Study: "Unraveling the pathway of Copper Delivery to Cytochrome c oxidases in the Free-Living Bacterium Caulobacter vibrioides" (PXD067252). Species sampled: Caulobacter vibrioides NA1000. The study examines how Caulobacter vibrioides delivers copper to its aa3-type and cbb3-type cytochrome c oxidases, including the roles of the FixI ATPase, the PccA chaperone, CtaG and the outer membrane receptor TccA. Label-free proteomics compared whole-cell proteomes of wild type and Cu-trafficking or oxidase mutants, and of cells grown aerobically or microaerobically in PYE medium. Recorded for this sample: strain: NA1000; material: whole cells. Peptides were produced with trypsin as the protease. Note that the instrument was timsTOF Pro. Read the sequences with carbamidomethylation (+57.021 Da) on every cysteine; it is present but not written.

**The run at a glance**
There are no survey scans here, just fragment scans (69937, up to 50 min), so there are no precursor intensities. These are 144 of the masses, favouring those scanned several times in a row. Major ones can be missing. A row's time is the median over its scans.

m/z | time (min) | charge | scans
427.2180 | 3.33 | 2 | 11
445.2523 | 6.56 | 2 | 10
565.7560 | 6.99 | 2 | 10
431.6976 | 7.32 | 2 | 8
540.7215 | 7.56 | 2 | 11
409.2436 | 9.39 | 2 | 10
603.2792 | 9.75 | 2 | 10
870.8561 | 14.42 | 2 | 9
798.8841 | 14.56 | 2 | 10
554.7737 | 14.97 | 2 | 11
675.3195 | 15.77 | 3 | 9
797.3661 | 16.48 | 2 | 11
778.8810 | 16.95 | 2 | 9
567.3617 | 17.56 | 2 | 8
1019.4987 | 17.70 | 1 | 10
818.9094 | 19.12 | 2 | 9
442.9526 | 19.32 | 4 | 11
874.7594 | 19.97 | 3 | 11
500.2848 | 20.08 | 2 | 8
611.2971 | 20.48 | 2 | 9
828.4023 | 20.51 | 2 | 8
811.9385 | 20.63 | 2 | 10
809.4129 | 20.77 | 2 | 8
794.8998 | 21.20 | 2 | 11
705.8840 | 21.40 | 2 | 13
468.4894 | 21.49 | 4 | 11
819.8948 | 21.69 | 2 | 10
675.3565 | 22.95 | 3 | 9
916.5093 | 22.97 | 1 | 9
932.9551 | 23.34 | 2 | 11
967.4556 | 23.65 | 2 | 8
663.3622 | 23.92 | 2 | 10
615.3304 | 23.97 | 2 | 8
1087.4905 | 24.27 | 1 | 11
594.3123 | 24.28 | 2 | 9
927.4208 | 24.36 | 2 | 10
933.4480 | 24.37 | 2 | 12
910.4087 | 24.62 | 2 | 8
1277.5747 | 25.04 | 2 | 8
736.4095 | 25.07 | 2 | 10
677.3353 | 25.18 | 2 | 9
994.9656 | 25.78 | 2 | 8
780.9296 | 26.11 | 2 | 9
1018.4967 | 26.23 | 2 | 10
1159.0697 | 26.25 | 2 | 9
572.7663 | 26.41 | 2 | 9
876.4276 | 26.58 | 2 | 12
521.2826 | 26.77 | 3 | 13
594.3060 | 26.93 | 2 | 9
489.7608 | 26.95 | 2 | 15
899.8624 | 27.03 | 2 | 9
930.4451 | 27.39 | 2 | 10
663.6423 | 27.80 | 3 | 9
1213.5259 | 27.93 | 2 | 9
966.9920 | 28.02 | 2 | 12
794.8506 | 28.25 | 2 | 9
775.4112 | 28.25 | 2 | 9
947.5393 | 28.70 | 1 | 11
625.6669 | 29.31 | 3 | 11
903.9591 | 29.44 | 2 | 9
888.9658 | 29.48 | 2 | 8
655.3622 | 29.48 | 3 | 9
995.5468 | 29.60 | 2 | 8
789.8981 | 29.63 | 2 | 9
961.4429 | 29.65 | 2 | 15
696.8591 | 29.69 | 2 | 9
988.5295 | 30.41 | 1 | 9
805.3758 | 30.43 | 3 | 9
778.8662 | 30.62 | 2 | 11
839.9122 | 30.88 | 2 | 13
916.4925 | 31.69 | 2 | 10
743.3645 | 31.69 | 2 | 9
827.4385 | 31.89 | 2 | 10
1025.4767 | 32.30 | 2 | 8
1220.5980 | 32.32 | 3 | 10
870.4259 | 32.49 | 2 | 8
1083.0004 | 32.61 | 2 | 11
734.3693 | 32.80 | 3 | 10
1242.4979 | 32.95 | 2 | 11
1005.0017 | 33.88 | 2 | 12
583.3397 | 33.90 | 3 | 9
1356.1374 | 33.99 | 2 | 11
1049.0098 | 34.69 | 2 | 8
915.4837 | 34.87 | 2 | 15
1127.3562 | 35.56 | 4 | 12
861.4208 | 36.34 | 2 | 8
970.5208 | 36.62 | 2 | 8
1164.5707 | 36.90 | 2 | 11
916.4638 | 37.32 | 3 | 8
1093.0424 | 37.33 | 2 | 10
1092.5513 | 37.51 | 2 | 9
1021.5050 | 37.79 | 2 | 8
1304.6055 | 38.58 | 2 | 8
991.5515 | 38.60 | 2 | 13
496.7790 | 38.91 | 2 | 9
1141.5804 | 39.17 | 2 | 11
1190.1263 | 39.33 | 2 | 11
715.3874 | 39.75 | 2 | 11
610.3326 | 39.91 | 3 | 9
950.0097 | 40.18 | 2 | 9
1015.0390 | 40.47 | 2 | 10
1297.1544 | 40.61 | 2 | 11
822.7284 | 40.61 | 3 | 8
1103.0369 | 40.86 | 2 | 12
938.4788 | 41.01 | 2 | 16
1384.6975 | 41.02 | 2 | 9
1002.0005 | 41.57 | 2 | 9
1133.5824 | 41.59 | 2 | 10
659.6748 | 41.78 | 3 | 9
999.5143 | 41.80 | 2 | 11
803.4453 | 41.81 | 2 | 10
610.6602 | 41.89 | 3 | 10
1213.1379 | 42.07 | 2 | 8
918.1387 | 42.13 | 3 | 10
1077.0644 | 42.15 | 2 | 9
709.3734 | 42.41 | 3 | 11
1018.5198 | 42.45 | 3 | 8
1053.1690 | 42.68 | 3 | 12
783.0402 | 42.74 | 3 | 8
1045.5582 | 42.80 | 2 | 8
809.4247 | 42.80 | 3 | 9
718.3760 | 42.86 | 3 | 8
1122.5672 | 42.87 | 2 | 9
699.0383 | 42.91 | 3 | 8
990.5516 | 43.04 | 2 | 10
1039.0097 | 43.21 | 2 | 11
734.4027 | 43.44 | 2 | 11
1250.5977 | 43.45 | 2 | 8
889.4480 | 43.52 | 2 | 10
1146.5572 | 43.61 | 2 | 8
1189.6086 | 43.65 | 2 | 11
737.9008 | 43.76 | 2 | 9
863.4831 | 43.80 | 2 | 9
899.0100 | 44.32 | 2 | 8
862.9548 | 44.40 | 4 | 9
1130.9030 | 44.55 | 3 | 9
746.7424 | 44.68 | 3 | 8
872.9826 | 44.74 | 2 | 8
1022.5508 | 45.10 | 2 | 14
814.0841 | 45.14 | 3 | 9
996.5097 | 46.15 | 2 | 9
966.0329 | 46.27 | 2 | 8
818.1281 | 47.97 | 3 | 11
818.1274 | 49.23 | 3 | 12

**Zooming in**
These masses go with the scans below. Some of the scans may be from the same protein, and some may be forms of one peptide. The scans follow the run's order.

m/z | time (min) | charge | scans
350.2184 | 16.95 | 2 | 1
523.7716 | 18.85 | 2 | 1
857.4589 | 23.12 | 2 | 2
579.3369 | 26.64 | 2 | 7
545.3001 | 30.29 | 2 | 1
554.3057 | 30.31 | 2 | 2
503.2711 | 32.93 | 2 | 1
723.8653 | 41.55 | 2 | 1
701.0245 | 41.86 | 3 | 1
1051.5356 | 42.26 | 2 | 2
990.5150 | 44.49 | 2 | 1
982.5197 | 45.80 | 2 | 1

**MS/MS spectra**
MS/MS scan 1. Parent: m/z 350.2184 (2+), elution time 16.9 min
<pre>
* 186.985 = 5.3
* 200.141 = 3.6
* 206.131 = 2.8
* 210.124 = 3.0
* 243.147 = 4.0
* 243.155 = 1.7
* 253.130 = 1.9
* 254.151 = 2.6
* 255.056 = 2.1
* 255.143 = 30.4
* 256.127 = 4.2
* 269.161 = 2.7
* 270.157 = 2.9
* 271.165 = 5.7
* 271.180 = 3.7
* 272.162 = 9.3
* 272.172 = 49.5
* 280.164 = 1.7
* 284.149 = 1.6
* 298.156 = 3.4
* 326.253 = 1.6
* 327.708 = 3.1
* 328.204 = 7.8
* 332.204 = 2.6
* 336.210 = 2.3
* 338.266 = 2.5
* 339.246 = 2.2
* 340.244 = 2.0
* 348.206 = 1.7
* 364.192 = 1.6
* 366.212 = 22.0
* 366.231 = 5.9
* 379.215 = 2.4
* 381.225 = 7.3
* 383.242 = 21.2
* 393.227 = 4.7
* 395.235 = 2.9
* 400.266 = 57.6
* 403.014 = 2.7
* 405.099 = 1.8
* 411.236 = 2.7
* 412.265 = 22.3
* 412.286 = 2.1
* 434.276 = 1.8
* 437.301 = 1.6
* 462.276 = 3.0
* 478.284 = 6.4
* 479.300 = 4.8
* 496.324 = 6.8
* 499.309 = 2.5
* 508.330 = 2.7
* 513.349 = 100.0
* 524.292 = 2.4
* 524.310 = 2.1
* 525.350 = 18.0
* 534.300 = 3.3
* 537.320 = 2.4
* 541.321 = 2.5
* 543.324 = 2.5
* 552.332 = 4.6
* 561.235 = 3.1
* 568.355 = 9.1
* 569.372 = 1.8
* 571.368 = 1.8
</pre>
Call: not identified

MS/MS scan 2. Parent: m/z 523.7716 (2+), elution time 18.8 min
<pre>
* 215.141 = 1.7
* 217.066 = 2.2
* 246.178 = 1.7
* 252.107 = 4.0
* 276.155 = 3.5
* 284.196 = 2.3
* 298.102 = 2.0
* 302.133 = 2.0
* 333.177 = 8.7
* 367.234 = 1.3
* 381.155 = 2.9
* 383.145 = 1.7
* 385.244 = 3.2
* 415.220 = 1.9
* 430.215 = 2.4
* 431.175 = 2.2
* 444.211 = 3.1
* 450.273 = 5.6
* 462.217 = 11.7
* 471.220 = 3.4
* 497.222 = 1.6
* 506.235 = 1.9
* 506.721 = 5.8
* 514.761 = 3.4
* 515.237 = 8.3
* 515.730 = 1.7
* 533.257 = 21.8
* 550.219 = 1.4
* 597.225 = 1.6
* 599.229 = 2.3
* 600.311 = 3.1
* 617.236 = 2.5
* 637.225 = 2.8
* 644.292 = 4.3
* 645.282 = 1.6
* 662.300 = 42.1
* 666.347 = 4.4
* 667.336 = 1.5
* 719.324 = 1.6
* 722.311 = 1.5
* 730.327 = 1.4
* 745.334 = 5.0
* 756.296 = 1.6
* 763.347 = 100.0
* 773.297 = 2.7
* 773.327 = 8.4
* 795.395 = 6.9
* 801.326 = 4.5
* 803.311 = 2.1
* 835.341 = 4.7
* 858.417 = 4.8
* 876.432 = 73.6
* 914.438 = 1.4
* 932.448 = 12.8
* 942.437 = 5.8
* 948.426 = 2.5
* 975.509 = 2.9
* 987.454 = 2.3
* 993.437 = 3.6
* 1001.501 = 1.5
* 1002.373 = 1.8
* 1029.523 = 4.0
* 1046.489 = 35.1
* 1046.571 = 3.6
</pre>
Call: AVITEAEGEK (high)
Protein: Protein QmcA (CCNA_03485, A0A0H3CDE5)
Peak labels:
<pre>
* 215.141 = 1.7 [int. IT]
* 217.066 = 2.2 [unassigned]
* 246.178 = 1.7 [unassigned]
* 252.107 = 4.0 [unassigned]
* 276.155 = 3.5 [y2]
* 284.196 = 2.3 [b3]
* 298.102 = 2.0 [unassigned]
* 302.133 = 2.0 [int. TEA]
* 333.177 = 8.7 [y3]
* 367.234 = 1.3 [b4-H2O]
* 381.155 = 2.9 [unassigned]
* 383.145 = 1.7 [unassigned]
* 385.244 = 3.2 [b4]
* 415.220 = 1.9 [int. ITEA]
* 430.215 = 2.4 [unassigned]
* 431.175 = 2.2 [int. TEAE]
* 444.211 = 3.1 [y4-H2O]
* 450.273 = 5.6 [unassigned]
* 462.217 = 11.7 [y4]
* 471.220 = 3.4 [unassigned]
* 497.222 = 1.6 [unassigned]
* 506.235 = 1.9 [unassigned]
* 506.721 = 5.8 [unassigned]
* 514.761 = 3.4 [prec-H2O^2+]
* 515.237 = 8.3 [unassigned]
* 515.730 = 1.7 [unassigned]
* 533.257 = 21.8 [y5]
* 550.219 = 1.4 [unassigned]
* 597.225 = 1.6 [unassigned]
* 599.229 = 2.3 [unassigned]
* 600.311 = 3.1 [unassigned]
* 617.236 = 2.5 [unassigned]
* 637.225 = 2.8 [unassigned]
* 644.292 = 4.3 [y6-H2O]
* 645.282 = 1.6 [unassigned]
* 662.300 = 42.1 [y6]
* 666.347 = 4.4 [unassigned]
* 667.336 = 1.5 [unassigned]
* 719.324 = 1.6 [unassigned]
* 722.311 = 1.5 [unassigned]
* 730.327 = 1.4 [unassigned]
* 745.334 = 5.0 [y7-H2O]
* 756.296 = 1.6 [unassigned]
* 763.347 = 100.0 [y7]
* 773.297 = 2.7 [unassigned]
* 773.327 = 8.4 [unassigned]
* 795.395 = 6.9 [unassigned]
* 801.326 = 4.5 [unassigned]
* 803.311 = 2.1 [unassigned]
* 835.341 = 4.7 [unassigned]
* 858.417 = 4.8 [y8-H2O]
* 876.432 = 73.6 [y8]
* 914.438 = 1.4 [unassigned]
* 932.448 = 12.8 [unassigned]
* 942.437 = 5.8 [unassigned]
* 948.426 = 2.5 [unassigned]
* 975.509 = 2.9 [y9]
* 987.454 = 2.3 [unassigned]
* 993.437 = 3.6 [unassigned]
* 1001.501 = 1.5 [unassigned]
* 1002.373 = 1.8 [unassigned]
* 1029.523 = 4.0 [unassigned]
* 1046.489 = 35.1 [unassigned]
* 1046.571 = 3.6 [unassigned]
</pre>

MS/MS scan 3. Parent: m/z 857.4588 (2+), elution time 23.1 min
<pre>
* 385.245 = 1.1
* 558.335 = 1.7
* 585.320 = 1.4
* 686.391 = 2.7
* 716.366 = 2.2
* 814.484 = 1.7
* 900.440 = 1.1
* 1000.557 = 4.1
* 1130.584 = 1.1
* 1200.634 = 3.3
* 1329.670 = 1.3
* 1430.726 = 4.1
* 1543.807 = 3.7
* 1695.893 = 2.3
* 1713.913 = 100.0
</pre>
Compared with scan 2, this peptide measures about 667.37 Da heavier. Shared peaks include scan 2's b4. Moved by the same mass: that scan's y3 to 1000.557 (y9 here), y5 to 1200.634 (y11 here), y6 to 1329.670 (y12 here), y7 to 1430.726 (y13 here), y8 to 1543.807 (y14 here).
Call: AVITEAEGEKQAQIAR (high)
Protein: Protein QmcA (CCNA_03485, A0A0H3CDE5)
Peak labels:
<pre>
* 385.245 = 1.1 [b4]
* 558.335 = 1.7 [y5]
* 585.320 = 1.4 [b6]
* 686.391 = 2.7 [y6]
* 716.366 = 2.2 [unassigned]
* 814.484 = 1.7 [y7]
* 900.440 = 1.1 [b9]
* 1000.557 = 4.1 [y9]
* 1130.584 = 1.1 [unassigned]
* 1200.634 = 3.3 [y11]
* 1329.670 = 1.3 [y12]
* 1430.726 = 4.1 [y13]
* 1543.807 = 3.7 [y14]
* 1695.893 = 2.3 [unassigned]
* 1713.913 = 100.0 [prec]
</pre>

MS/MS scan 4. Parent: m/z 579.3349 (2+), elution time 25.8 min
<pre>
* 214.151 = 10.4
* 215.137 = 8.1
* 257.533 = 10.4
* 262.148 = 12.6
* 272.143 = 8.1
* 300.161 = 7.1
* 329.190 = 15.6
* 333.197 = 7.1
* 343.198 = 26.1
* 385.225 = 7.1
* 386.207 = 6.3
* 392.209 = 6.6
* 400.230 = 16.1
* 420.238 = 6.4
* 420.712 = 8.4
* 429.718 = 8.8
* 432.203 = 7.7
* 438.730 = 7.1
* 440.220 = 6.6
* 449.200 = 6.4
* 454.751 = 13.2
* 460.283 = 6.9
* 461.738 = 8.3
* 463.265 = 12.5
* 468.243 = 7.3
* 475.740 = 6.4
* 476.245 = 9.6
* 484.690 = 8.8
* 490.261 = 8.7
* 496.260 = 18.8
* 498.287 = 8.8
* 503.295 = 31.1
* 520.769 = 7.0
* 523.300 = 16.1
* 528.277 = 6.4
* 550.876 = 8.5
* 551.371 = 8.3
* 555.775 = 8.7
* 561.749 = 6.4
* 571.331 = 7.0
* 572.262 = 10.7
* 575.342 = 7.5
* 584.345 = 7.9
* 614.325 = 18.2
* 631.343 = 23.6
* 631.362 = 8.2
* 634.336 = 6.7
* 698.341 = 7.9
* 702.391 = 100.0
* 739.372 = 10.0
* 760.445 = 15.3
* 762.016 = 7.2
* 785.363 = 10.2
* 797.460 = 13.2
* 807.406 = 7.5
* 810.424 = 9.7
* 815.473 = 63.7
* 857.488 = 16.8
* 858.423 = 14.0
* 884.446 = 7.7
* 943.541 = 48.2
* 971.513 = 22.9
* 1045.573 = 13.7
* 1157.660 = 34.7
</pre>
Call: ITQLAQTNLR (high)
Protein: Protein QmcA (CCNA_03485, A0A0H3CDE5)
Peak labels:
<pre>
* 214.151 = 10.4 [unassigned]
* 215.137 = 8.1 [b2]
* 257.533 = 10.4 [unassigned]
* 262.148 = 12.6 [unassigned]
* 272.143 = 8.1 [unassigned]
* 300.161 = 7.1 [unassigned]
* 329.190 = 15.6 [unassigned]
* 333.197 = 7.1 [unassigned]
* 343.198 = 26.1 [b3]
* 385.225 = 7.1 [y3-NH3]
* 386.207 = 6.3 [unassigned]
* 392.209 = 6.6 [unassigned]
* 400.230 = 16.1 [unassigned]
* 420.238 = 6.4 [unassigned]
* 420.712 = 8.4 [unassigned]
* 429.718 = 8.8 [unassigned]
* 432.203 = 7.7 [unassigned]
* 438.730 = 7.1 [unassigned]
* 440.220 = 6.6 [unassigned]
* 449.200 = 6.4 [unassigned]
* 454.751 = 13.2 [unassigned]
* 460.283 = 6.9 [unassigned]
* 461.738 = 8.3 [unassigned]
* 463.265 = 12.5 [y8-H2O^2+]
* 468.243 = 7.3 [unassigned]
* 475.740 = 6.4 [unassigned]
* 476.245 = 9.6 [unassigned]
* 484.690 = 8.8 [unassigned]
* 490.261 = 8.7 [unassigned]
* 496.260 = 18.8 [unassigned]
* 498.287 = 8.8 [unassigned]
* 503.295 = 31.1 [y4]
* 520.769 = 7.0 [unassigned]
* 523.300 = 16.1 [unassigned]
* 528.277 = 6.4 [unassigned]
* 550.876 = 8.5 [unassigned]
* 551.371 = 8.3 [unassigned]
* 555.775 = 8.7 [unassigned]
* 561.749 = 6.4 [unassigned]
* 571.331 = 7.0 [unassigned]
* 572.262 = 10.7 [unassigned]
* 575.342 = 7.5 [unassigned]
* 584.345 = 7.9 [unassigned]
* 614.325 = 18.2 [y5-NH3]
* 631.343 = 23.6 [y5]
* 631.362 = 8.2 [unassigned]
* 634.336 = 6.7 [unassigned]
* 698.341 = 7.9 [unassigned]
* 702.391 = 100.0 [y6]
* 739.372 = 10.0 [unassigned]
* 760.445 = 15.3 [unassigned]
* 762.016 = 7.2 [unassigned]
* 785.363 = 10.2 [unassigned]
* 797.460 = 13.2 [y7-H2O]
* 807.406 = 7.5 [unassigned]
* 810.424 = 9.7 [unassigned]
* 815.473 = 63.7 [y7]
* 857.488 = 16.8 [unassigned]
* 858.423 = 14.0 [unassigned]
* 884.446 = 7.7 [unassigned]
* 943.541 = 48.2 [y8]
* 971.513 = 22.9 [unassigned]
* 1045.573 = 13.7 [unassigned]
* 1157.660 = 34.7 [prec]
</pre>

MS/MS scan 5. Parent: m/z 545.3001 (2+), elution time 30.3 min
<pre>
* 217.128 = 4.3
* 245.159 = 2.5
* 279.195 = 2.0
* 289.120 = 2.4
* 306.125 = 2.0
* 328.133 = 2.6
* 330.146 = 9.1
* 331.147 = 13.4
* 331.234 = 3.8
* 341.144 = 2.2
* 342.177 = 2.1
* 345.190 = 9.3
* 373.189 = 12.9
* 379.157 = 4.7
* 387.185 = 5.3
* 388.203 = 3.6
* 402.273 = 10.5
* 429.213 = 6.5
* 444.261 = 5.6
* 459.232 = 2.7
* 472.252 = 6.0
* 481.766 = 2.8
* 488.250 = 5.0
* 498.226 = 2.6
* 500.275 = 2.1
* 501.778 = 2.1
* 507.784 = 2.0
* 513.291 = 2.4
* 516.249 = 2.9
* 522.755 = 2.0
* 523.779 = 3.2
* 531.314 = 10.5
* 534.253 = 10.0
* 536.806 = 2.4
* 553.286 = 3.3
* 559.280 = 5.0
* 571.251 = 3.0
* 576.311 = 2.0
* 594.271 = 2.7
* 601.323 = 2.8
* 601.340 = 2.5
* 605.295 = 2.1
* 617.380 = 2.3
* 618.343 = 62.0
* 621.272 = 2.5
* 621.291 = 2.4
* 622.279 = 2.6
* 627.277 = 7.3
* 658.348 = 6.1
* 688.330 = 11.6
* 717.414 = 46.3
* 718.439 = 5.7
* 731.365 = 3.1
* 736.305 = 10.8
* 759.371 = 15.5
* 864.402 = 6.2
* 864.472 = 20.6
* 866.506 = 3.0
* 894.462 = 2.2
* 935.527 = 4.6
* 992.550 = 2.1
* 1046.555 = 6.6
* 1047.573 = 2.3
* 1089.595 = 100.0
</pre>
Call: AT(-h2o)AFVSEAIAK (fairly high)
Protein: Protein QmcA (CCNA_03485, A0A0H3CDE5)
Peak labels:
<pre>
* 217.128 = 4.3 [unassigned]
* 245.159 = 2.5 [unassigned]
* 279.195 = 2.0 [unassigned]
* 289.120 = 2.4 [unassigned]
* 306.125 = 2.0 [unassigned]
* 328.133 = 2.6 [unassigned]
* 330.146 = 9.1 [unassigned]
* 331.147 = 13.4 [unassigned]
* 331.234 = 3.8 [y3]
* 341.144 = 2.2 [unassigned]
* 342.177 = 2.1 [unassigned]
* 345.190 = 9.3 [a4]
* 373.189 = 12.9 [b4]
* 379.157 = 4.7 [unassigned]
* 387.185 = 5.3 [int. VSEA]
* 388.203 = 3.6 [unassigned]
* 402.273 = 10.5 [y4]
* 429.213 = 6.5 [unassigned]
* 444.261 = 5.6 [a5]
* 459.232 = 2.7 [unassigned]
* 472.252 = 6.0 [b5]
* 481.766 = 2.8 [unassigned]
* 488.250 = 5.0 [unassigned]
* 498.226 = 2.6 [unassigned]
* 500.275 = 2.1 [unassigned]
* 501.778 = 2.1 [unassigned]
* 507.784 = 2.0 [unassigned]
* 513.291 = 2.4 [unassigned]
* 516.249 = 2.9 [unassigned]
* 522.755 = 2.0 [unassigned]
* 523.779 = 3.2 [unassigned]
* 531.314 = 10.5 [y5]
* 534.253 = 10.0 [unassigned]
* 536.806 = 2.4 [unassigned]
* 553.286 = 3.3 [unassigned]
* 559.280 = 5.0 [b6]
* 571.251 = 3.0 [unassigned]
* 576.311 = 2.0 [unassigned]
* 594.271 = 2.7 [unassigned]
* 601.323 = 2.8 [y6-NH3]
* 601.340 = 2.5 [unassigned]
* 605.295 = 2.1 [unassigned]
* 617.380 = 2.3 [unassigned]
* 618.343 = 62.0 [y6]
* 621.272 = 2.5 [unassigned]
* 621.291 = 2.4 [unassigned]
* 622.279 = 2.6 [unassigned]
* 627.277 = 7.3 [unassigned]
* 658.348 = 6.1 [unassigned]
* 688.330 = 11.6 [b7]
* 717.414 = 46.3 [y7]
* 718.439 = 5.7 [unassigned]
* 731.365 = 3.1 [unassigned]
* 736.305 = 10.8 [unassigned]
* 759.371 = 15.5 [b8]
* 864.402 = 6.2 [unassigned]
* 864.472 = 20.6 [y8]
* 866.506 = 3.0 [unassigned]
* 894.462 = 2.2 [unassigned]
* 935.527 = 4.6 [y9]
* 992.550 = 2.1 [unassigned]
* 1046.555 = 6.6 [unassigned]
* 1047.573 = 2.3 [unassigned]
* 1089.595 = 100.0 [prec]
</pre>

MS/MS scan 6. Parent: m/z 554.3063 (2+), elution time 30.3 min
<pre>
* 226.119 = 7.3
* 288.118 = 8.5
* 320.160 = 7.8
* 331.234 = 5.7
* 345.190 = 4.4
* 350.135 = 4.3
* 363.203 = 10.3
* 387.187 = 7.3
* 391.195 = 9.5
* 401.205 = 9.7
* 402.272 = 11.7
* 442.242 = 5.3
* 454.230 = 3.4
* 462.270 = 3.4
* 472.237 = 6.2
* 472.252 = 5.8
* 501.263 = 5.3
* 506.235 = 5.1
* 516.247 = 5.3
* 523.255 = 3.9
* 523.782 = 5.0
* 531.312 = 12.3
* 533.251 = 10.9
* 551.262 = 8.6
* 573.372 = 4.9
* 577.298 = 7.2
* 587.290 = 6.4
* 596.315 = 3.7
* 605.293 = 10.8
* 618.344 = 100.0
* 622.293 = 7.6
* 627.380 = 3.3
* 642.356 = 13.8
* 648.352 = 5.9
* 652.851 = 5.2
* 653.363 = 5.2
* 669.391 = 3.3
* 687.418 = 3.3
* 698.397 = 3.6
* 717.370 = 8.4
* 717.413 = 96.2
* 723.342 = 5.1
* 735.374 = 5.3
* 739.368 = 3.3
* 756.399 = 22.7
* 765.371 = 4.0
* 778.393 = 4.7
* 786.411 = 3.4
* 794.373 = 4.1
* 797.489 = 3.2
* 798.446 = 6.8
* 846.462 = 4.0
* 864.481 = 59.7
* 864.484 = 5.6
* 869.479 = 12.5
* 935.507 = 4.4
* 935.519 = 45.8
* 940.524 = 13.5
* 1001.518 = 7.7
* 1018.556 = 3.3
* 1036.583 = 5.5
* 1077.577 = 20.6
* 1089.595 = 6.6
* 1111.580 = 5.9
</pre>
Against scan 5, this peptide measures about 18.01 Da heavier. The peaks in common include scan 5's y3, y4, y5, y6, y7, y8 and y9. Shifted by that mass: scan 5's b4 to 391.195, b6 to 577.298.
Call: ATAFVSEAIAK (high)
Protein: Protein QmcA (CCNA_03485, A0A0H3CDE5)
Peak labels:
<pre>
* 226.119 = 7.3 [b3-H2O]
* 288.118 = 8.5 [int. SEA]
* 320.160 = 7.8 [int. TAF]
* 331.234 = 5.7 [y3]
* 345.190 = 4.4 [unassigned]
* 350.135 = 4.3 [unassigned]
* 363.203 = 10.3 [a4]
* 387.187 = 7.3 [int. VSEA]
* 391.195 = 9.5 [b4]
* 401.205 = 9.7 [int. SEAI]
* 402.272 = 11.7 [y4]
* 442.242 = 5.3 [unassigned]
* 454.230 = 3.4 [unassigned]
* 462.270 = 3.4 [unassigned]
* 472.237 = 6.2 [unassigned]
* 472.252 = 5.8 [b5-H2O]
* 501.263 = 5.3 [unassigned]
* 506.235 = 5.1 [unassigned]
* 516.247 = 5.3 [unassigned]
* 523.255 = 3.9 [unassigned]
* 523.782 = 5.0 [unassigned]
* 531.312 = 12.3 [y5]
* 533.251 = 10.9 [unassigned]
* 551.262 = 8.6 [unassigned]
* 573.372 = 4.9 [unassigned]
* 577.298 = 7.2 [b6]
* 587.290 = 6.4 [unassigned]
* 596.315 = 3.7 [unassigned]
* 605.293 = 10.8 [unassigned]
* 618.344 = 100.0 [y6]
* 622.293 = 7.6 [unassigned]
* 627.380 = 3.3 [unassigned]
* 642.356 = 13.8 [unassigned]
* 648.352 = 5.9 [unassigned]
* 652.851 = 5.2 [unassigned]
* 653.363 = 5.2 [unassigned]
* 669.391 = 3.3 [unassigned]
* 687.418 = 3.3 [unassigned]
* 698.397 = 3.6 [unassigned]
* 717.370 = 8.4 [unassigned]
* 717.413 = 96.2 [y7]
* 723.342 = 5.1 [unassigned]
* 735.374 = 5.3 [unassigned]
* 739.368 = 3.3 [unassigned]
* 756.399 = 22.7 [unassigned]
* 765.371 = 4.0 [unassigned]
* 778.393 = 4.7 [unassigned]
* 786.411 = 3.4 [unassigned]
* 794.373 = 4.1 [unassigned]
* 797.489 = 3.2 [unassigned]
* 798.446 = 6.8 [unassigned]
* 846.462 = 4.0 [unassigned]
* 864.481 = 59.7 [y8]
* 864.484 = 5.6 [unassigned]
* 869.479 = 12.5 [unassigned]
* 935.507 = 4.4 [unassigned]
* 935.519 = 45.8 [y9]
* 940.524 = 13.5 [unassigned]
* 1001.518 = 7.7 [unassigned]
* 1018.556 = 3.3 [y10-H2O]
* 1036.583 = 5.5 [unassigned]
* 1077.577 = 20.6 [unassigned]
* 1089.595 = 6.6 [unassigned]
* 1111.580 = 5.9 [unassigned]
</pre>

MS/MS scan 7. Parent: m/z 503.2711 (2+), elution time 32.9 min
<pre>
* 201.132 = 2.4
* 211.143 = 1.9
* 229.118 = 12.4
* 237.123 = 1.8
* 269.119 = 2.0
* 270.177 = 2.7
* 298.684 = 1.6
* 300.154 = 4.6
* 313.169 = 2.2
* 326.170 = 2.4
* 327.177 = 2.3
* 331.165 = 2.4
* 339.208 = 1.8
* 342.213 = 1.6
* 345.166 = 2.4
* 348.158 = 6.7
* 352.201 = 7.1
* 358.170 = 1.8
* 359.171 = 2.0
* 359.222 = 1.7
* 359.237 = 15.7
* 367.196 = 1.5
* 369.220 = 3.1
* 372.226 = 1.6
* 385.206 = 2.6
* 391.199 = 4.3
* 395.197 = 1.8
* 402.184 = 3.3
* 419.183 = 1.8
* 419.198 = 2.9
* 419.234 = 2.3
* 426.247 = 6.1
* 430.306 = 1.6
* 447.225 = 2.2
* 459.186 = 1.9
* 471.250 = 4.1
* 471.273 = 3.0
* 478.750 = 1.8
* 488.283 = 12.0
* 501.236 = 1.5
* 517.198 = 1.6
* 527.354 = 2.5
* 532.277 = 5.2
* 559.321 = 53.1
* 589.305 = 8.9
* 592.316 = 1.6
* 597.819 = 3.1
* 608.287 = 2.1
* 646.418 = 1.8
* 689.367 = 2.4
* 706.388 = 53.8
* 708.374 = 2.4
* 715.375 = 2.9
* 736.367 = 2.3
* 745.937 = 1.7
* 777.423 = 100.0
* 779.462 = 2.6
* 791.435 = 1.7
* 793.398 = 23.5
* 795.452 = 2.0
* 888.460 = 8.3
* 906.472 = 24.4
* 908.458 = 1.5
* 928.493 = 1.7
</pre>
Call: VEAFAELAR (high)
Protein: Protein QmcA (CCNA_03485, A0A0H3CDE5)
Peak labels:
<pre>
* 201.132 = 2.4 [unassigned]
* 211.143 = 1.9 [unassigned]
* 229.118 = 12.4 [b2]
* 237.123 = 1.8 [unassigned]
* 269.119 = 2.0 [unassigned]
* 270.177 = 2.7 [unassigned]
* 298.684 = 1.6 [unassigned]
* 300.154 = 4.6 [b3]
* 313.169 = 2.2 [unassigned]
* 326.170 = 2.4 [unassigned]
* 327.177 = 2.3 [unassigned]
* 331.165 = 2.4 [unassigned]
* 339.208 = 1.8 [unassigned]
* 342.213 = 1.6 [y3-NH3]
* 345.166 = 2.4 [unassigned]
* 348.158 = 6.7 [int. EAF]
* 352.201 = 7.1 [unassigned]
* 358.170 = 1.8 [unassigned]
* 359.171 = 2.0 [unassigned]
* 359.222 = 1.7 [unassigned]
* 359.237 = 15.7 [y3]
* 367.196 = 1.5 [unassigned]
* 369.220 = 3.1 [unassigned]
* 372.226 = 1.6 [unassigned]
* 385.206 = 2.6 [int. AELA]
* 391.199 = 4.3 [unassigned]
* 395.197 = 1.8 [unassigned]
* 402.184 = 3.3 [unassigned]
* 419.183 = 1.8 [unassigned]
* 419.198 = 2.9 [unassigned]
* 419.234 = 2.3 [unassigned]
* 426.247 = 6.1 [unassigned]
* 430.306 = 1.6 [unassigned]
* 447.225 = 2.2 [b4]
* 459.186 = 1.9 [unassigned]
* 471.250 = 4.1 [y4-NH3]
* 471.273 = 3.0 [unassigned]
* 478.750 = 1.8 [unassigned]
* 488.283 = 12.0 [y4]
* 501.236 = 1.5 [unassigned]
* 517.198 = 1.6 [unassigned]
* 527.354 = 2.5 [unassigned]
* 532.277 = 5.2 [unassigned]
* 559.321 = 53.1 [y5]
* 589.305 = 8.9 [unassigned]
* 592.316 = 1.6 [unassigned]
* 597.819 = 3.1 [unassigned]
* 608.287 = 2.1 [unassigned]
* 646.418 = 1.8 [unassigned]
* 689.367 = 2.4 [y6-NH3]
* 706.388 = 53.8 [y6]
* 708.374 = 2.4 [unassigned]
* 715.375 = 2.9 [unassigned]
* 736.367 = 2.3 [unassigned]
* 745.937 = 1.7 [unassigned]
* 777.423 = 100.0 [y7]
* 779.462 = 2.6 [unassigned]
* 791.435 = 1.7 [unassigned]
* 793.398 = 23.5 [unassigned]
* 795.452 = 2.0 [unassigned]
* 888.460 = 8.3 [y8-H2O]
* 906.472 = 24.4 [y8]
* 908.458 = 1.5 [unassigned]
* 928.493 = 1.7 [unassigned]
</pre>

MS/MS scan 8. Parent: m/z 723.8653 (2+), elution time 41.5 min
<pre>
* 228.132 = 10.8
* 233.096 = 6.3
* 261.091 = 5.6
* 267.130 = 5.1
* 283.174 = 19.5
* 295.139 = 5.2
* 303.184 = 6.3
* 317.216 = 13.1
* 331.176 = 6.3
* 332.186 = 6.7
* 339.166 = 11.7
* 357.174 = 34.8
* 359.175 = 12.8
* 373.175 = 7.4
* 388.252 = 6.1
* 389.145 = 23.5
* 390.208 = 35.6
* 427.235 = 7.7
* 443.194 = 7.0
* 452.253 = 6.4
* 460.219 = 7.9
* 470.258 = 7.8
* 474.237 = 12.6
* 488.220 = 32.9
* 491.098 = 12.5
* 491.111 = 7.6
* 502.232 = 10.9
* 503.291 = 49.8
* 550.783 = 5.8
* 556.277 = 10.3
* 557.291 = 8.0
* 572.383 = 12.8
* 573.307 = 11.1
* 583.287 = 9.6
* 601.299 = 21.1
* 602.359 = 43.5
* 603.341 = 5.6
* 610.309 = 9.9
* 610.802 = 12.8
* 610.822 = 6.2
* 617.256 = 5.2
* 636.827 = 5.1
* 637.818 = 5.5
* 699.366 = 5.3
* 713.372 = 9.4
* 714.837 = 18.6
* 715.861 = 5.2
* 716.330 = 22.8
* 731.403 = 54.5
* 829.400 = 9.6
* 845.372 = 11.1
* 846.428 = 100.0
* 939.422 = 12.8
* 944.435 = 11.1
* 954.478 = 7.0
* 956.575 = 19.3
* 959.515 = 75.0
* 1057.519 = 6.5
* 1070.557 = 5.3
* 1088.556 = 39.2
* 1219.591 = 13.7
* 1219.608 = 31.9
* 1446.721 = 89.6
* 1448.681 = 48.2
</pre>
Call: VGAMELDEVLSQR (high)
Protein: Protein QmcA (CCNA_03485, A0A0H3CDE5)
Peak labels:
<pre>
* 228.132 = 10.8 [b3]
* 233.096 = 6.3 [int. ME-CO]
* 261.091 = 5.6 [int. ME]
* 267.130 = 5.1 [unassigned]
* 283.174 = 19.5 [unassigned]
* 295.139 = 5.2 [unassigned]
* 303.184 = 6.3 [unassigned]
* 317.216 = 13.1 [unassigned]
* 331.176 = 6.3 [a4]
* 332.186 = 6.7 [unassigned]
* 339.166 = 11.7 [unassigned]
* 357.174 = 34.8 [unassigned]
* 359.175 = 12.8 [b4]
* 373.175 = 7.4 [unassigned]
* 388.252 = 6.1 [unassigned]
* 389.145 = 23.5 [int. GAME]
* 390.208 = 35.6 [y3]
* 427.235 = 7.7 [unassigned]
* 443.194 = 7.0 [unassigned]
* 452.253 = 6.4 [unassigned]
* 460.219 = 7.9 [a5]
* 470.258 = 7.8 [unassigned]
* 474.237 = 12.6 [unassigned]
* 488.220 = 32.9 [b5]
* 491.098 = 12.5 [unassigned]
* 491.111 = 7.6 [unassigned]
* 502.232 = 10.9 [unassigned]
* 503.291 = 49.8 [y4]
* 550.783 = 5.8 [unassigned]
* 556.277 = 10.3 [unassigned]
* 557.291 = 8.0 [unassigned]
* 572.383 = 12.8 [unassigned]
* 573.307 = 11.1 [a6]
* 583.287 = 9.6 [b6-H2O]
* 601.299 = 21.1 [b6]
* 602.359 = 43.5 [y5]
* 603.341 = 5.6 [unassigned]
* 610.309 = 9.9 [unassigned]
* 610.802 = 12.8 [unassigned]
* 610.822 = 6.2 [unassigned]
* 617.256 = 5.2 [unassigned]
* 636.827 = 5.1 [unassigned]
* 637.818 = 5.5 [unassigned]
* 699.366 = 5.3 [unassigned]
* 713.372 = 9.4 [unassigned]
* 714.837 = 18.6 [unassigned]
* 715.861 = 5.2 [unassigned]
* 716.330 = 22.8 [b7]
* 731.403 = 54.5 [y6]
* 829.400 = 9.6 [y7-NH3]
* 845.372 = 11.1 [b8]
* 846.428 = 100.0 [y7]
* 939.422 = 12.8 [unassigned]
* 944.435 = 11.1 [b9]
* 954.478 = 7.0 [unassigned]
* 956.575 = 19.3 [unassigned]
* 959.515 = 75.0 [y8]
* 1057.519 = 6.5 [b10]
* 1070.557 = 5.3 [unassigned]
* 1088.556 = 39.2 [y9]
* 1219.591 = 13.7 [y10]
* 1219.608 = 31.9 [unassigned]
* 1446.721 = 89.6 [prec]
* 1448.681 = 48.2 [unassigned]
</pre>

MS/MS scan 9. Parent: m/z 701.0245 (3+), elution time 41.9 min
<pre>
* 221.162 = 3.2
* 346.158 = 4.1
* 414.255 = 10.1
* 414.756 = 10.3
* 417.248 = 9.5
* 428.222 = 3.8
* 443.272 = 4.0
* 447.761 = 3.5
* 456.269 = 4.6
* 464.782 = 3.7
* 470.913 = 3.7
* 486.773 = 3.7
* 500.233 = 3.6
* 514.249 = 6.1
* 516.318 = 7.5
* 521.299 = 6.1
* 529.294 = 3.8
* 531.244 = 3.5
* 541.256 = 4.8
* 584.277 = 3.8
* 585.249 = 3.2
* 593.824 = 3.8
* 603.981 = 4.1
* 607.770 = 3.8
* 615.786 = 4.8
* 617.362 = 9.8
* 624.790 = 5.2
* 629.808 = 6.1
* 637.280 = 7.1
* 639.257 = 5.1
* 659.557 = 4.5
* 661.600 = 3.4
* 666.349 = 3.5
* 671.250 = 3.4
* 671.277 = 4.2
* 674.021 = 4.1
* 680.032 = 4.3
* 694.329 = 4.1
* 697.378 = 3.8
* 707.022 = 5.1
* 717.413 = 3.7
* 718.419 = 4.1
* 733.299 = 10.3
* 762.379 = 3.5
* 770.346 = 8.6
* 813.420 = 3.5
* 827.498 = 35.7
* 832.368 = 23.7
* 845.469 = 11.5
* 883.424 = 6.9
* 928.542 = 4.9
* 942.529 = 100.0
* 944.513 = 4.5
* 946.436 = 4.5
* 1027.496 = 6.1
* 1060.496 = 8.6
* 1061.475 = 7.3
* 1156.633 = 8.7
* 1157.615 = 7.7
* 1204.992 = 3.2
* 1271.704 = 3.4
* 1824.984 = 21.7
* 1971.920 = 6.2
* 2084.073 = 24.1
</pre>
Call: VNMMEQVLDVPQQEVITK (fairly high)
Protein: Protein QmcA (CCNA_03485, A0A0H3CDE5)
Peak labels:
<pre>
* 221.162 = 3.2 [unassigned]
* 346.158 = 4.1 [unassigned]
* 414.255 = 10.1 [unassigned]
* 414.756 = 10.3 [unassigned]
* 417.248 = 9.5 [unassigned]
* 428.222 = 3.8 [unassigned]
* 443.272 = 4.0 [unassigned]
* 447.761 = 3.5 [unassigned]
* 456.269 = 4.6 [unassigned]
* 464.782 = 3.7 [unassigned]
* 470.913 = 3.7 [unassigned]
* 486.773 = 3.7 [unassigned]
* 500.233 = 3.6 [unassigned]
* 514.249 = 6.1 [unassigned]
* 516.318 = 7.5 [unassigned]
* 521.299 = 6.1 [y9^2+]
* 529.294 = 3.8 [unassigned]
* 531.244 = 3.5 [unassigned]
* 541.256 = 4.8 [unassigned]
* 584.277 = 3.8 [unassigned]
* 585.249 = 3.2 [unassigned]
* 593.824 = 3.8 [unassigned]
* 603.981 = 4.1 [unassigned]
* 607.770 = 3.8 [unassigned]
* 615.786 = 4.8 [unassigned]
* 617.362 = 9.8 [unassigned]
* 624.790 = 5.2 [unassigned]
* 629.808 = 6.1 [unassigned]
* 637.280 = 7.1 [unassigned]
* 639.257 = 5.1 [unassigned]
* 659.557 = 4.5 [unassigned]
* 661.600 = 3.4 [unassigned]
* 666.349 = 3.5 [unassigned]
* 671.250 = 3.4 [unassigned]
* 671.277 = 4.2 [unassigned]
* 674.021 = 4.1 [unassigned]
* 680.032 = 4.3 [unassigned]
* 694.329 = 4.1 [unassigned]
* 697.378 = 3.8 [unassigned]
* 707.022 = 5.1 [unassigned]
* 717.413 = 3.7 [y6]
* 718.419 = 4.1 [unassigned]
* 733.299 = 10.3 [b6]
* 762.379 = 3.5 [unassigned]
* 770.346 = 8.6 [unassigned]
* 813.420 = 3.5 [unassigned]
* 827.498 = 35.7 [unassigned]
* 832.368 = 23.7 [b7]
* 845.469 = 11.5 [y7]
* 883.424 = 6.9 [unassigned]
* 928.542 = 4.9 [unassigned]
* 942.529 = 100.0 [y8]
* 944.513 = 4.5 [unassigned]
* 946.436 = 4.5 [unassigned]
* 1027.496 = 6.1 [unassigned]
* 1060.496 = 8.6 [b9]
* 1061.475 = 7.3 [unassigned]
* 1156.633 = 8.7 [y10]
* 1157.615 = 7.7 [unassigned]
* 1204.992 = 3.2 [unassigned]
* 1271.704 = 3.4 [unassigned]
* 1824.984 = 21.7 [unassigned]
* 1971.920 = 6.2 [unassigned]
* 2084.073 = 24.1 [unassigned]
</pre>
Looks chimeric with: EFHDAGLLSGM(ox)TPLTVLER [z=3] - y3 417.248, y5 617.362, b7 770.346, y7 827.498, b8 883.424, y8 928.542

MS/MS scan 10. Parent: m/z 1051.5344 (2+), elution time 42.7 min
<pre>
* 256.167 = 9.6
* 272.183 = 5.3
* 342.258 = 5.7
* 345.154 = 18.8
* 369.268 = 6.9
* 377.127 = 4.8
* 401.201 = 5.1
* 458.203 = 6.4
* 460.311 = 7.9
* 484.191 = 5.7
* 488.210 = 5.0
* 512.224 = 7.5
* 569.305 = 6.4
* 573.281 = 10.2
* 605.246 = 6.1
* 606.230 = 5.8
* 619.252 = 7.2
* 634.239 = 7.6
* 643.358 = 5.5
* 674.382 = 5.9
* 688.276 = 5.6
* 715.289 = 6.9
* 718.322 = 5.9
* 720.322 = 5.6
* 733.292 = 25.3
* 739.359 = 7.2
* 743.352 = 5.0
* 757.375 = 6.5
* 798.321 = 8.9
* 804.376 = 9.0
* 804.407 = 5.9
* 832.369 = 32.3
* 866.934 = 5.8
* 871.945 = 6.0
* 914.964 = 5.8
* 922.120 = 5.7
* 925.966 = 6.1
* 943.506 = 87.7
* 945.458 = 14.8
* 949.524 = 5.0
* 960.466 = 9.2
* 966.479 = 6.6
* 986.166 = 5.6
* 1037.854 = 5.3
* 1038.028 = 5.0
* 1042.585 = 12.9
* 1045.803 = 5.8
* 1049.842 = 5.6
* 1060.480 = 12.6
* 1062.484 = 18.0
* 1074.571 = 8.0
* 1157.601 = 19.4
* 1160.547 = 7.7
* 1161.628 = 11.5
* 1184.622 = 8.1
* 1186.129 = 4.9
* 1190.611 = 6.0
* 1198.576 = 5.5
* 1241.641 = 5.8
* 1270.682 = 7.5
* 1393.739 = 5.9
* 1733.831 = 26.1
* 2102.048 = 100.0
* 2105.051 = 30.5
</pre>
Call: VNMMEQVLDVPQ(deam)QEVITK (low) or VNMMEQVLDVPQQ(deam)EVITK (low)
Protein: Protein QmcA (CCNA_03485, A0A0H3CDE5)
Peak labels for the first candidate:
<pre>
* 256.167 = 9.6 [unassigned]
* 272.183 = 5.3 [unassigned]
* 342.258 = 5.7 [unassigned]
* 345.154 = 18.8 [b3]
* 369.268 = 6.9 [unassigned]
* 377.127 = 4.8 [int. NMM]
* 401.201 = 5.1 [unassigned]
* 458.203 = 6.4 [unassigned]
* 460.311 = 7.9 [y4]
* 484.191 = 5.7 [unassigned]
* 488.210 = 5.0 [unassigned]
* 512.224 = 7.5 [unassigned]
* 569.305 = 6.4 [unassigned]
* 573.281 = 10.2 [unassigned]
* 605.246 = 6.1 [b5]
* 606.230 = 5.8 [unassigned]
* 619.252 = 7.2 [unassigned]
* 634.239 = 7.6 [unassigned]
* 643.358 = 5.5 [unassigned]
* 674.382 = 5.9 [unassigned]
* 688.276 = 5.6 [unassigned]
* 715.289 = 6.9 [b6-H2O]
* 718.322 = 5.9 [unassigned]
* 720.322 = 5.6 [unassigned]
* 733.292 = 25.3 [b6]
* 739.359 = 7.2 [unassigned]
* 743.352 = 5.0 [unassigned]
* 757.375 = 6.5 [unassigned]
* 798.321 = 8.9 [unassigned]
* 804.376 = 9.0 [a7]
* 804.407 = 5.9 [unassigned]
* 832.369 = 32.3 [b7]
* 866.934 = 5.8 [unassigned]
* 871.945 = 6.0 [unassigned]
* 914.964 = 5.8 [unassigned]
* 922.120 = 5.7 [unassigned]
* 925.966 = 6.1 [unassigned]
* 943.506 = 87.7 [y8]
* 945.458 = 14.8 [b8]
* 949.524 = 5.0 [unassigned]
* 960.466 = 9.2 [unassigned]
* 966.479 = 6.6 [unassigned]
* 986.166 = 5.6 [unassigned]
* 1037.854 = 5.3 [unassigned]
* 1038.028 = 5.0 [unassigned]
* 1042.585 = 12.9 [y9]
* 1045.803 = 5.8 [unassigned]
* 1049.842 = 5.6 [unassigned]
* 1060.480 = 12.6 [b9]
* 1062.484 = 18.0 [unassigned]
* 1074.571 = 8.0 [unassigned]
* 1157.601 = 19.4 [y10]
* 1160.547 = 7.7 [unassigned]
* 1161.628 = 11.5 [unassigned]
* 1184.622 = 8.1 [unassigned]
* 1186.129 = 4.9 [unassigned]
* 1190.611 = 6.0 [unassigned]
* 1198.576 = 5.5 [unassigned]
* 1241.641 = 5.8 [unassigned]
* 1270.682 = 7.5 [y11]
* 1393.739 = 5.9 [unassigned]
* 1733.831 = 26.1 [unassigned]
* 2102.048 = 100.0 [prec]
* 2105.051 = 30.5 [unassigned]
</pre>

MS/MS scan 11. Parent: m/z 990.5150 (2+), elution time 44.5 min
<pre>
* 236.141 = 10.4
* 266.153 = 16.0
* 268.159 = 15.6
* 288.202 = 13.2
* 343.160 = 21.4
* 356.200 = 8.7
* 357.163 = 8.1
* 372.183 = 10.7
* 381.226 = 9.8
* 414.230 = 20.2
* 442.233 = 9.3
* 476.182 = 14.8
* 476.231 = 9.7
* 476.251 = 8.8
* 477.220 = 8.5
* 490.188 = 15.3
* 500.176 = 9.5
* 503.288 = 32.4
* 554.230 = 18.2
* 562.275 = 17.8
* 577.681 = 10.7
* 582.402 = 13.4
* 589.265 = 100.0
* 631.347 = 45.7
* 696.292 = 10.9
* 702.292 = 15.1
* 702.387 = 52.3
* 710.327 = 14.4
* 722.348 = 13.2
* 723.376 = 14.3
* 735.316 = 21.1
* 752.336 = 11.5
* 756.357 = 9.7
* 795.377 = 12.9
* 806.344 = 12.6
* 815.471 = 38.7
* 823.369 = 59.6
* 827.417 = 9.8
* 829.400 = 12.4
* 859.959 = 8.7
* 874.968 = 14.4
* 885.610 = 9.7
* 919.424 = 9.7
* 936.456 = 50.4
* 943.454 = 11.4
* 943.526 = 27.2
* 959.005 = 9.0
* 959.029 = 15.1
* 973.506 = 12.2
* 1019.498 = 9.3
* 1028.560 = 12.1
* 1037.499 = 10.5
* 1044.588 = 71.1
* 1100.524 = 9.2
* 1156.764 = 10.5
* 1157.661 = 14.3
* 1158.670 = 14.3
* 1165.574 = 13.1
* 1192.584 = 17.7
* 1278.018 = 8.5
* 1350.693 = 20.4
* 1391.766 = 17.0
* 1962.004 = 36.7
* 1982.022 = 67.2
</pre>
Against scan 4, this peptide measures about 822.36 Da heavier. Recurring here: scan 4's y4, y5, y6, y7 and y8. Shifted by that mass: that scan's b2 to 1037.499 (b9 here), b3 to 1165.574 (b10 here).
Call: VDNLM(ox)YAITQLAQTNLR (high)
Protein: Protein QmcA (CCNA_03485, A0A0H3CDE5)
Peak labels:
<pre>
* 236.141 = 10.4 [unassigned]
* 266.153 = 16.0 [unassigned]
* 268.159 = 15.6 [unassigned]
* 288.202 = 13.2 [y2]
* 343.160 = 21.4 [int. DNL]
* 356.200 = 8.7 [unassigned]
* 357.163 = 8.1 [unassigned]
* 372.183 = 10.7 [unassigned]
* 381.226 = 9.8 [unassigned]
* 414.230 = 20.2 [unassigned]
* 442.233 = 9.3 [b4]
* 476.182 = 14.8 [unassigned]
* 476.231 = 9.7 [unassigned]
* 476.251 = 8.8 [unassigned]
* 477.220 = 8.5 [unassigned]
* 490.188 = 15.3 [unassigned]
* 500.176 = 9.5 [unassigned]
* 503.288 = 32.4 [y4]
* 554.230 = 18.2 [unassigned]
* 562.275 = 17.8 [unassigned]
* 577.681 = 10.7 [unassigned]
* 582.402 = 13.4 [unassigned]
* 589.265 = 100.0 [b5]
* 631.347 = 45.7 [y5]
* 696.292 = 10.9 [unassigned]
* 702.292 = 15.1 [unassigned]
* 702.387 = 52.3 [y6]
* 710.327 = 14.4 [unassigned]
* 722.348 = 13.2 [unassigned]
* 723.376 = 14.3 [unassigned]
* 735.316 = 21.1 [b6-NH3]
* 752.336 = 11.5 [b6]
* 756.357 = 9.7 [unassigned]
* 795.377 = 12.9 [unassigned]
* 806.344 = 12.6 [b7-NH3]
* 815.471 = 38.7 [y7]
* 823.369 = 59.6 [b7]
* 827.417 = 9.8 [unassigned]
* 829.400 = 12.4 [unassigned]
* 859.959 = 8.7 [unassigned]
* 874.968 = 14.4 [y15-NH3^2+]
* 885.610 = 9.7 [unassigned]
* 919.424 = 9.7 [b8-NH3]
* 936.456 = 50.4 [b8]
* 943.454 = 11.4 [unassigned]
* 943.526 = 27.2 [y8]
* 959.005 = 9.0 [unassigned]
* 959.029 = 15.1 [unassigned]
* 973.506 = 12.2 [b9-CH4SO]
* 1019.498 = 9.3 [b9-H2O]
* 1028.560 = 12.1 [unassigned]
* 1037.499 = 10.5 [b9]
* 1044.588 = 71.1 [y9]
* 1100.524 = 9.2 [unassigned]
* 1156.764 = 10.5 [unassigned]
* 1157.661 = 14.3 [y10]
* 1158.670 = 14.3 [y10 isotope]
* 1165.574 = 13.1 [b10]
* 1192.584 = 17.7 [unassigned]
* 1278.018 = 8.5 [unassigned]
* 1350.693 = 20.4 [unassigned]
* 1391.766 = 17.0 [y12]
* 1962.004 = 36.7 [unassigned]
* 1982.022 = 67.2 [unassigned]
</pre>

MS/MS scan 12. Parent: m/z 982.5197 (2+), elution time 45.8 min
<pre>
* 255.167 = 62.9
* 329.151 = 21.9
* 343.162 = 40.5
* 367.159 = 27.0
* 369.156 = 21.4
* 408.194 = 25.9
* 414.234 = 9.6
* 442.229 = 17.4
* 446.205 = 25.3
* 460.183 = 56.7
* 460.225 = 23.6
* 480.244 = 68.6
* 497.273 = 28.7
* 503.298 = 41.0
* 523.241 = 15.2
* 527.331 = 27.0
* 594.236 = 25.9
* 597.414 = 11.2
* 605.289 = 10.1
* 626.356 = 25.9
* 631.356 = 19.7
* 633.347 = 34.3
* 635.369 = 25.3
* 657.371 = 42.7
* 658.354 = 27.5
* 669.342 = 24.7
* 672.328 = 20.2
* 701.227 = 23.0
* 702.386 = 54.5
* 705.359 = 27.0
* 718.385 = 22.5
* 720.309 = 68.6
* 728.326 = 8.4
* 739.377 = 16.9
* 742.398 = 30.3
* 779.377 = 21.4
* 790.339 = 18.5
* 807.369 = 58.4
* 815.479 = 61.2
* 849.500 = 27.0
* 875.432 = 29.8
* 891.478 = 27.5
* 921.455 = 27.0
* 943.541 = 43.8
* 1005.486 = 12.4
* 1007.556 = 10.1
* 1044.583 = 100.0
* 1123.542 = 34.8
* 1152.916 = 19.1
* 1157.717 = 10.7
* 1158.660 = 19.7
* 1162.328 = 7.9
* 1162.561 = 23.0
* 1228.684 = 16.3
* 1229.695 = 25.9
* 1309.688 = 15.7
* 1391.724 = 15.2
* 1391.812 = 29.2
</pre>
Compared with scan 11, the neutral mass is about 15.99 Da lighter. Shared peaks include scan 11's b4, y4, y5, y6, y7, y8 and y9. Moved by the same mass: scan 11's b7 to 807.369.
Call: VDNLMYAITQLAQTNLR (high)
Protein: Protein QmcA (CCNA_03485, A0A0H3CDE5)
Peak labels:
<pre>
* 255.167 = 62.9 [unassigned]
* 329.151 = 21.9 [b3]
* 343.162 = 40.5 [int. DNL]
* 367.159 = 27.0 [unassigned]
* 369.156 = 21.4 [unassigned]
* 408.194 = 25.9 [int. LMY]
* 414.234 = 9.6 [a4]
* 442.229 = 17.4 [b4]
* 446.205 = 25.3 [unassigned]
* 460.183 = 56.7 [unassigned]
* 460.225 = 23.6 [unassigned]
* 480.244 = 68.6 [unassigned]
* 497.273 = 28.7 [unassigned]
* 503.298 = 41.0 [y4]
* 523.241 = 15.2 [unassigned]
* 527.331 = 27.0 [unassigned]
* 594.236 = 25.9 [unassigned]
* 597.414 = 11.2 [unassigned]
* 605.289 = 10.1 [unassigned]
* 626.356 = 25.9 [unassigned]
* 631.356 = 19.7 [y5]
* 633.347 = 34.3 [unassigned]
* 635.369 = 25.3 [unassigned]
* 657.371 = 42.7 [unassigned]
* 658.354 = 27.5 [unassigned]
* 669.342 = 24.7 [unassigned]
* 672.328 = 20.2 [unassigned]
* 701.227 = 23.0 [unassigned]
* 702.386 = 54.5 [y6]
* 705.359 = 27.0 [unassigned]
* 718.385 = 22.5 [unassigned]
* 720.309 = 68.6 [unassigned]
* 728.326 = 8.4 [unassigned]
* 739.377 = 16.9 [unassigned]
* 742.398 = 30.3 [unassigned]
* 779.377 = 21.4 [a7]
* 790.339 = 18.5 [b7-NH3]
* 807.369 = 58.4 [b7]
* 815.479 = 61.2 [y7]
* 849.500 = 27.0 [unassigned]
* 875.432 = 29.8 [unassigned]
* 891.478 = 27.5 [unassigned]
* 921.455 = 27.0 [unassigned]
* 943.541 = 43.8 [y8]
* 1005.486 = 12.4 [unassigned]
* 1007.556 = 10.1 [unassigned]
* 1044.583 = 100.0 [y9]
* 1123.542 = 34.8 [unassigned]
* 1152.916 = 19.1 [unassigned]
* 1157.717 = 10.7 [unassigned]
* 1158.660 = 19.7 [unassigned]
* 1162.328 = 7.9 [unassigned]
* 1162.561 = 23.0 [unassigned]
* 1228.684 = 16.3 [y11]
* 1229.695 = 25.9 [unassigned]
* 1309.688 = 15.7 [unassigned]
* 1391.724 = 15.2 [unassigned]
* 1391.812 = 29.2 [unassigned]
</pre>

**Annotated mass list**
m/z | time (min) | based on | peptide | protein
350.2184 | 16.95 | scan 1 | unassigned | -
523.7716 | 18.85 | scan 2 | AVITEAEGEK | Protein QmcA (A0A0H3CDE5)
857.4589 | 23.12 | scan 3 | AVITEAEGEKQAQIAR | Protein QmcA (A0A0H3CDE5)
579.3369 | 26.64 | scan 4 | ITQLAQTNLR | Protein QmcA (A0A0H3CDE5)
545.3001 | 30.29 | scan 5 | AT(-h2o)AFVSEAIAK | Protein QmcA (A0A0H3CDE5)
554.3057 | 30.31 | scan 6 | ATAFVSEAIAK | Protein QmcA (A0A0H3CDE5)
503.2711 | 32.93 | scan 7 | VEAFAELAR | Protein QmcA (A0A0H3CDE5)
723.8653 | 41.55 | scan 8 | VGAMELDEVLSQR | Protein QmcA (A0A0H3CDE5)
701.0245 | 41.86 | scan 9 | VNMMEQVLDVPQQEVITK | Protein QmcA (A0A0H3CDE5)
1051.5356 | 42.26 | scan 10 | VNMMEQVLDVPQ(deam)QEVITK (site uncertain) | Protein QmcA (A0A0H3CDE5)
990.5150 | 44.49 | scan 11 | VDNLM(ox)YAITQLAQTNLR | Protein QmcA (A0A0H3CDE5)
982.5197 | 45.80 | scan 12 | VDNLMYAITQLAQTNLR | Protein QmcA (A0A0H3CDE5)

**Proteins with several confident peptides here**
- Scans 2, 3, 4, 5, 6, 7, 8, 9, 10, 11 and 12: 8 peptides of Protein QmcA (CCNA_03485, A0A0H3CDE5). These scans cover residues 60-77, 102-118, 121-133, 185-200, 236-246 and 261-269 of its 324 residues.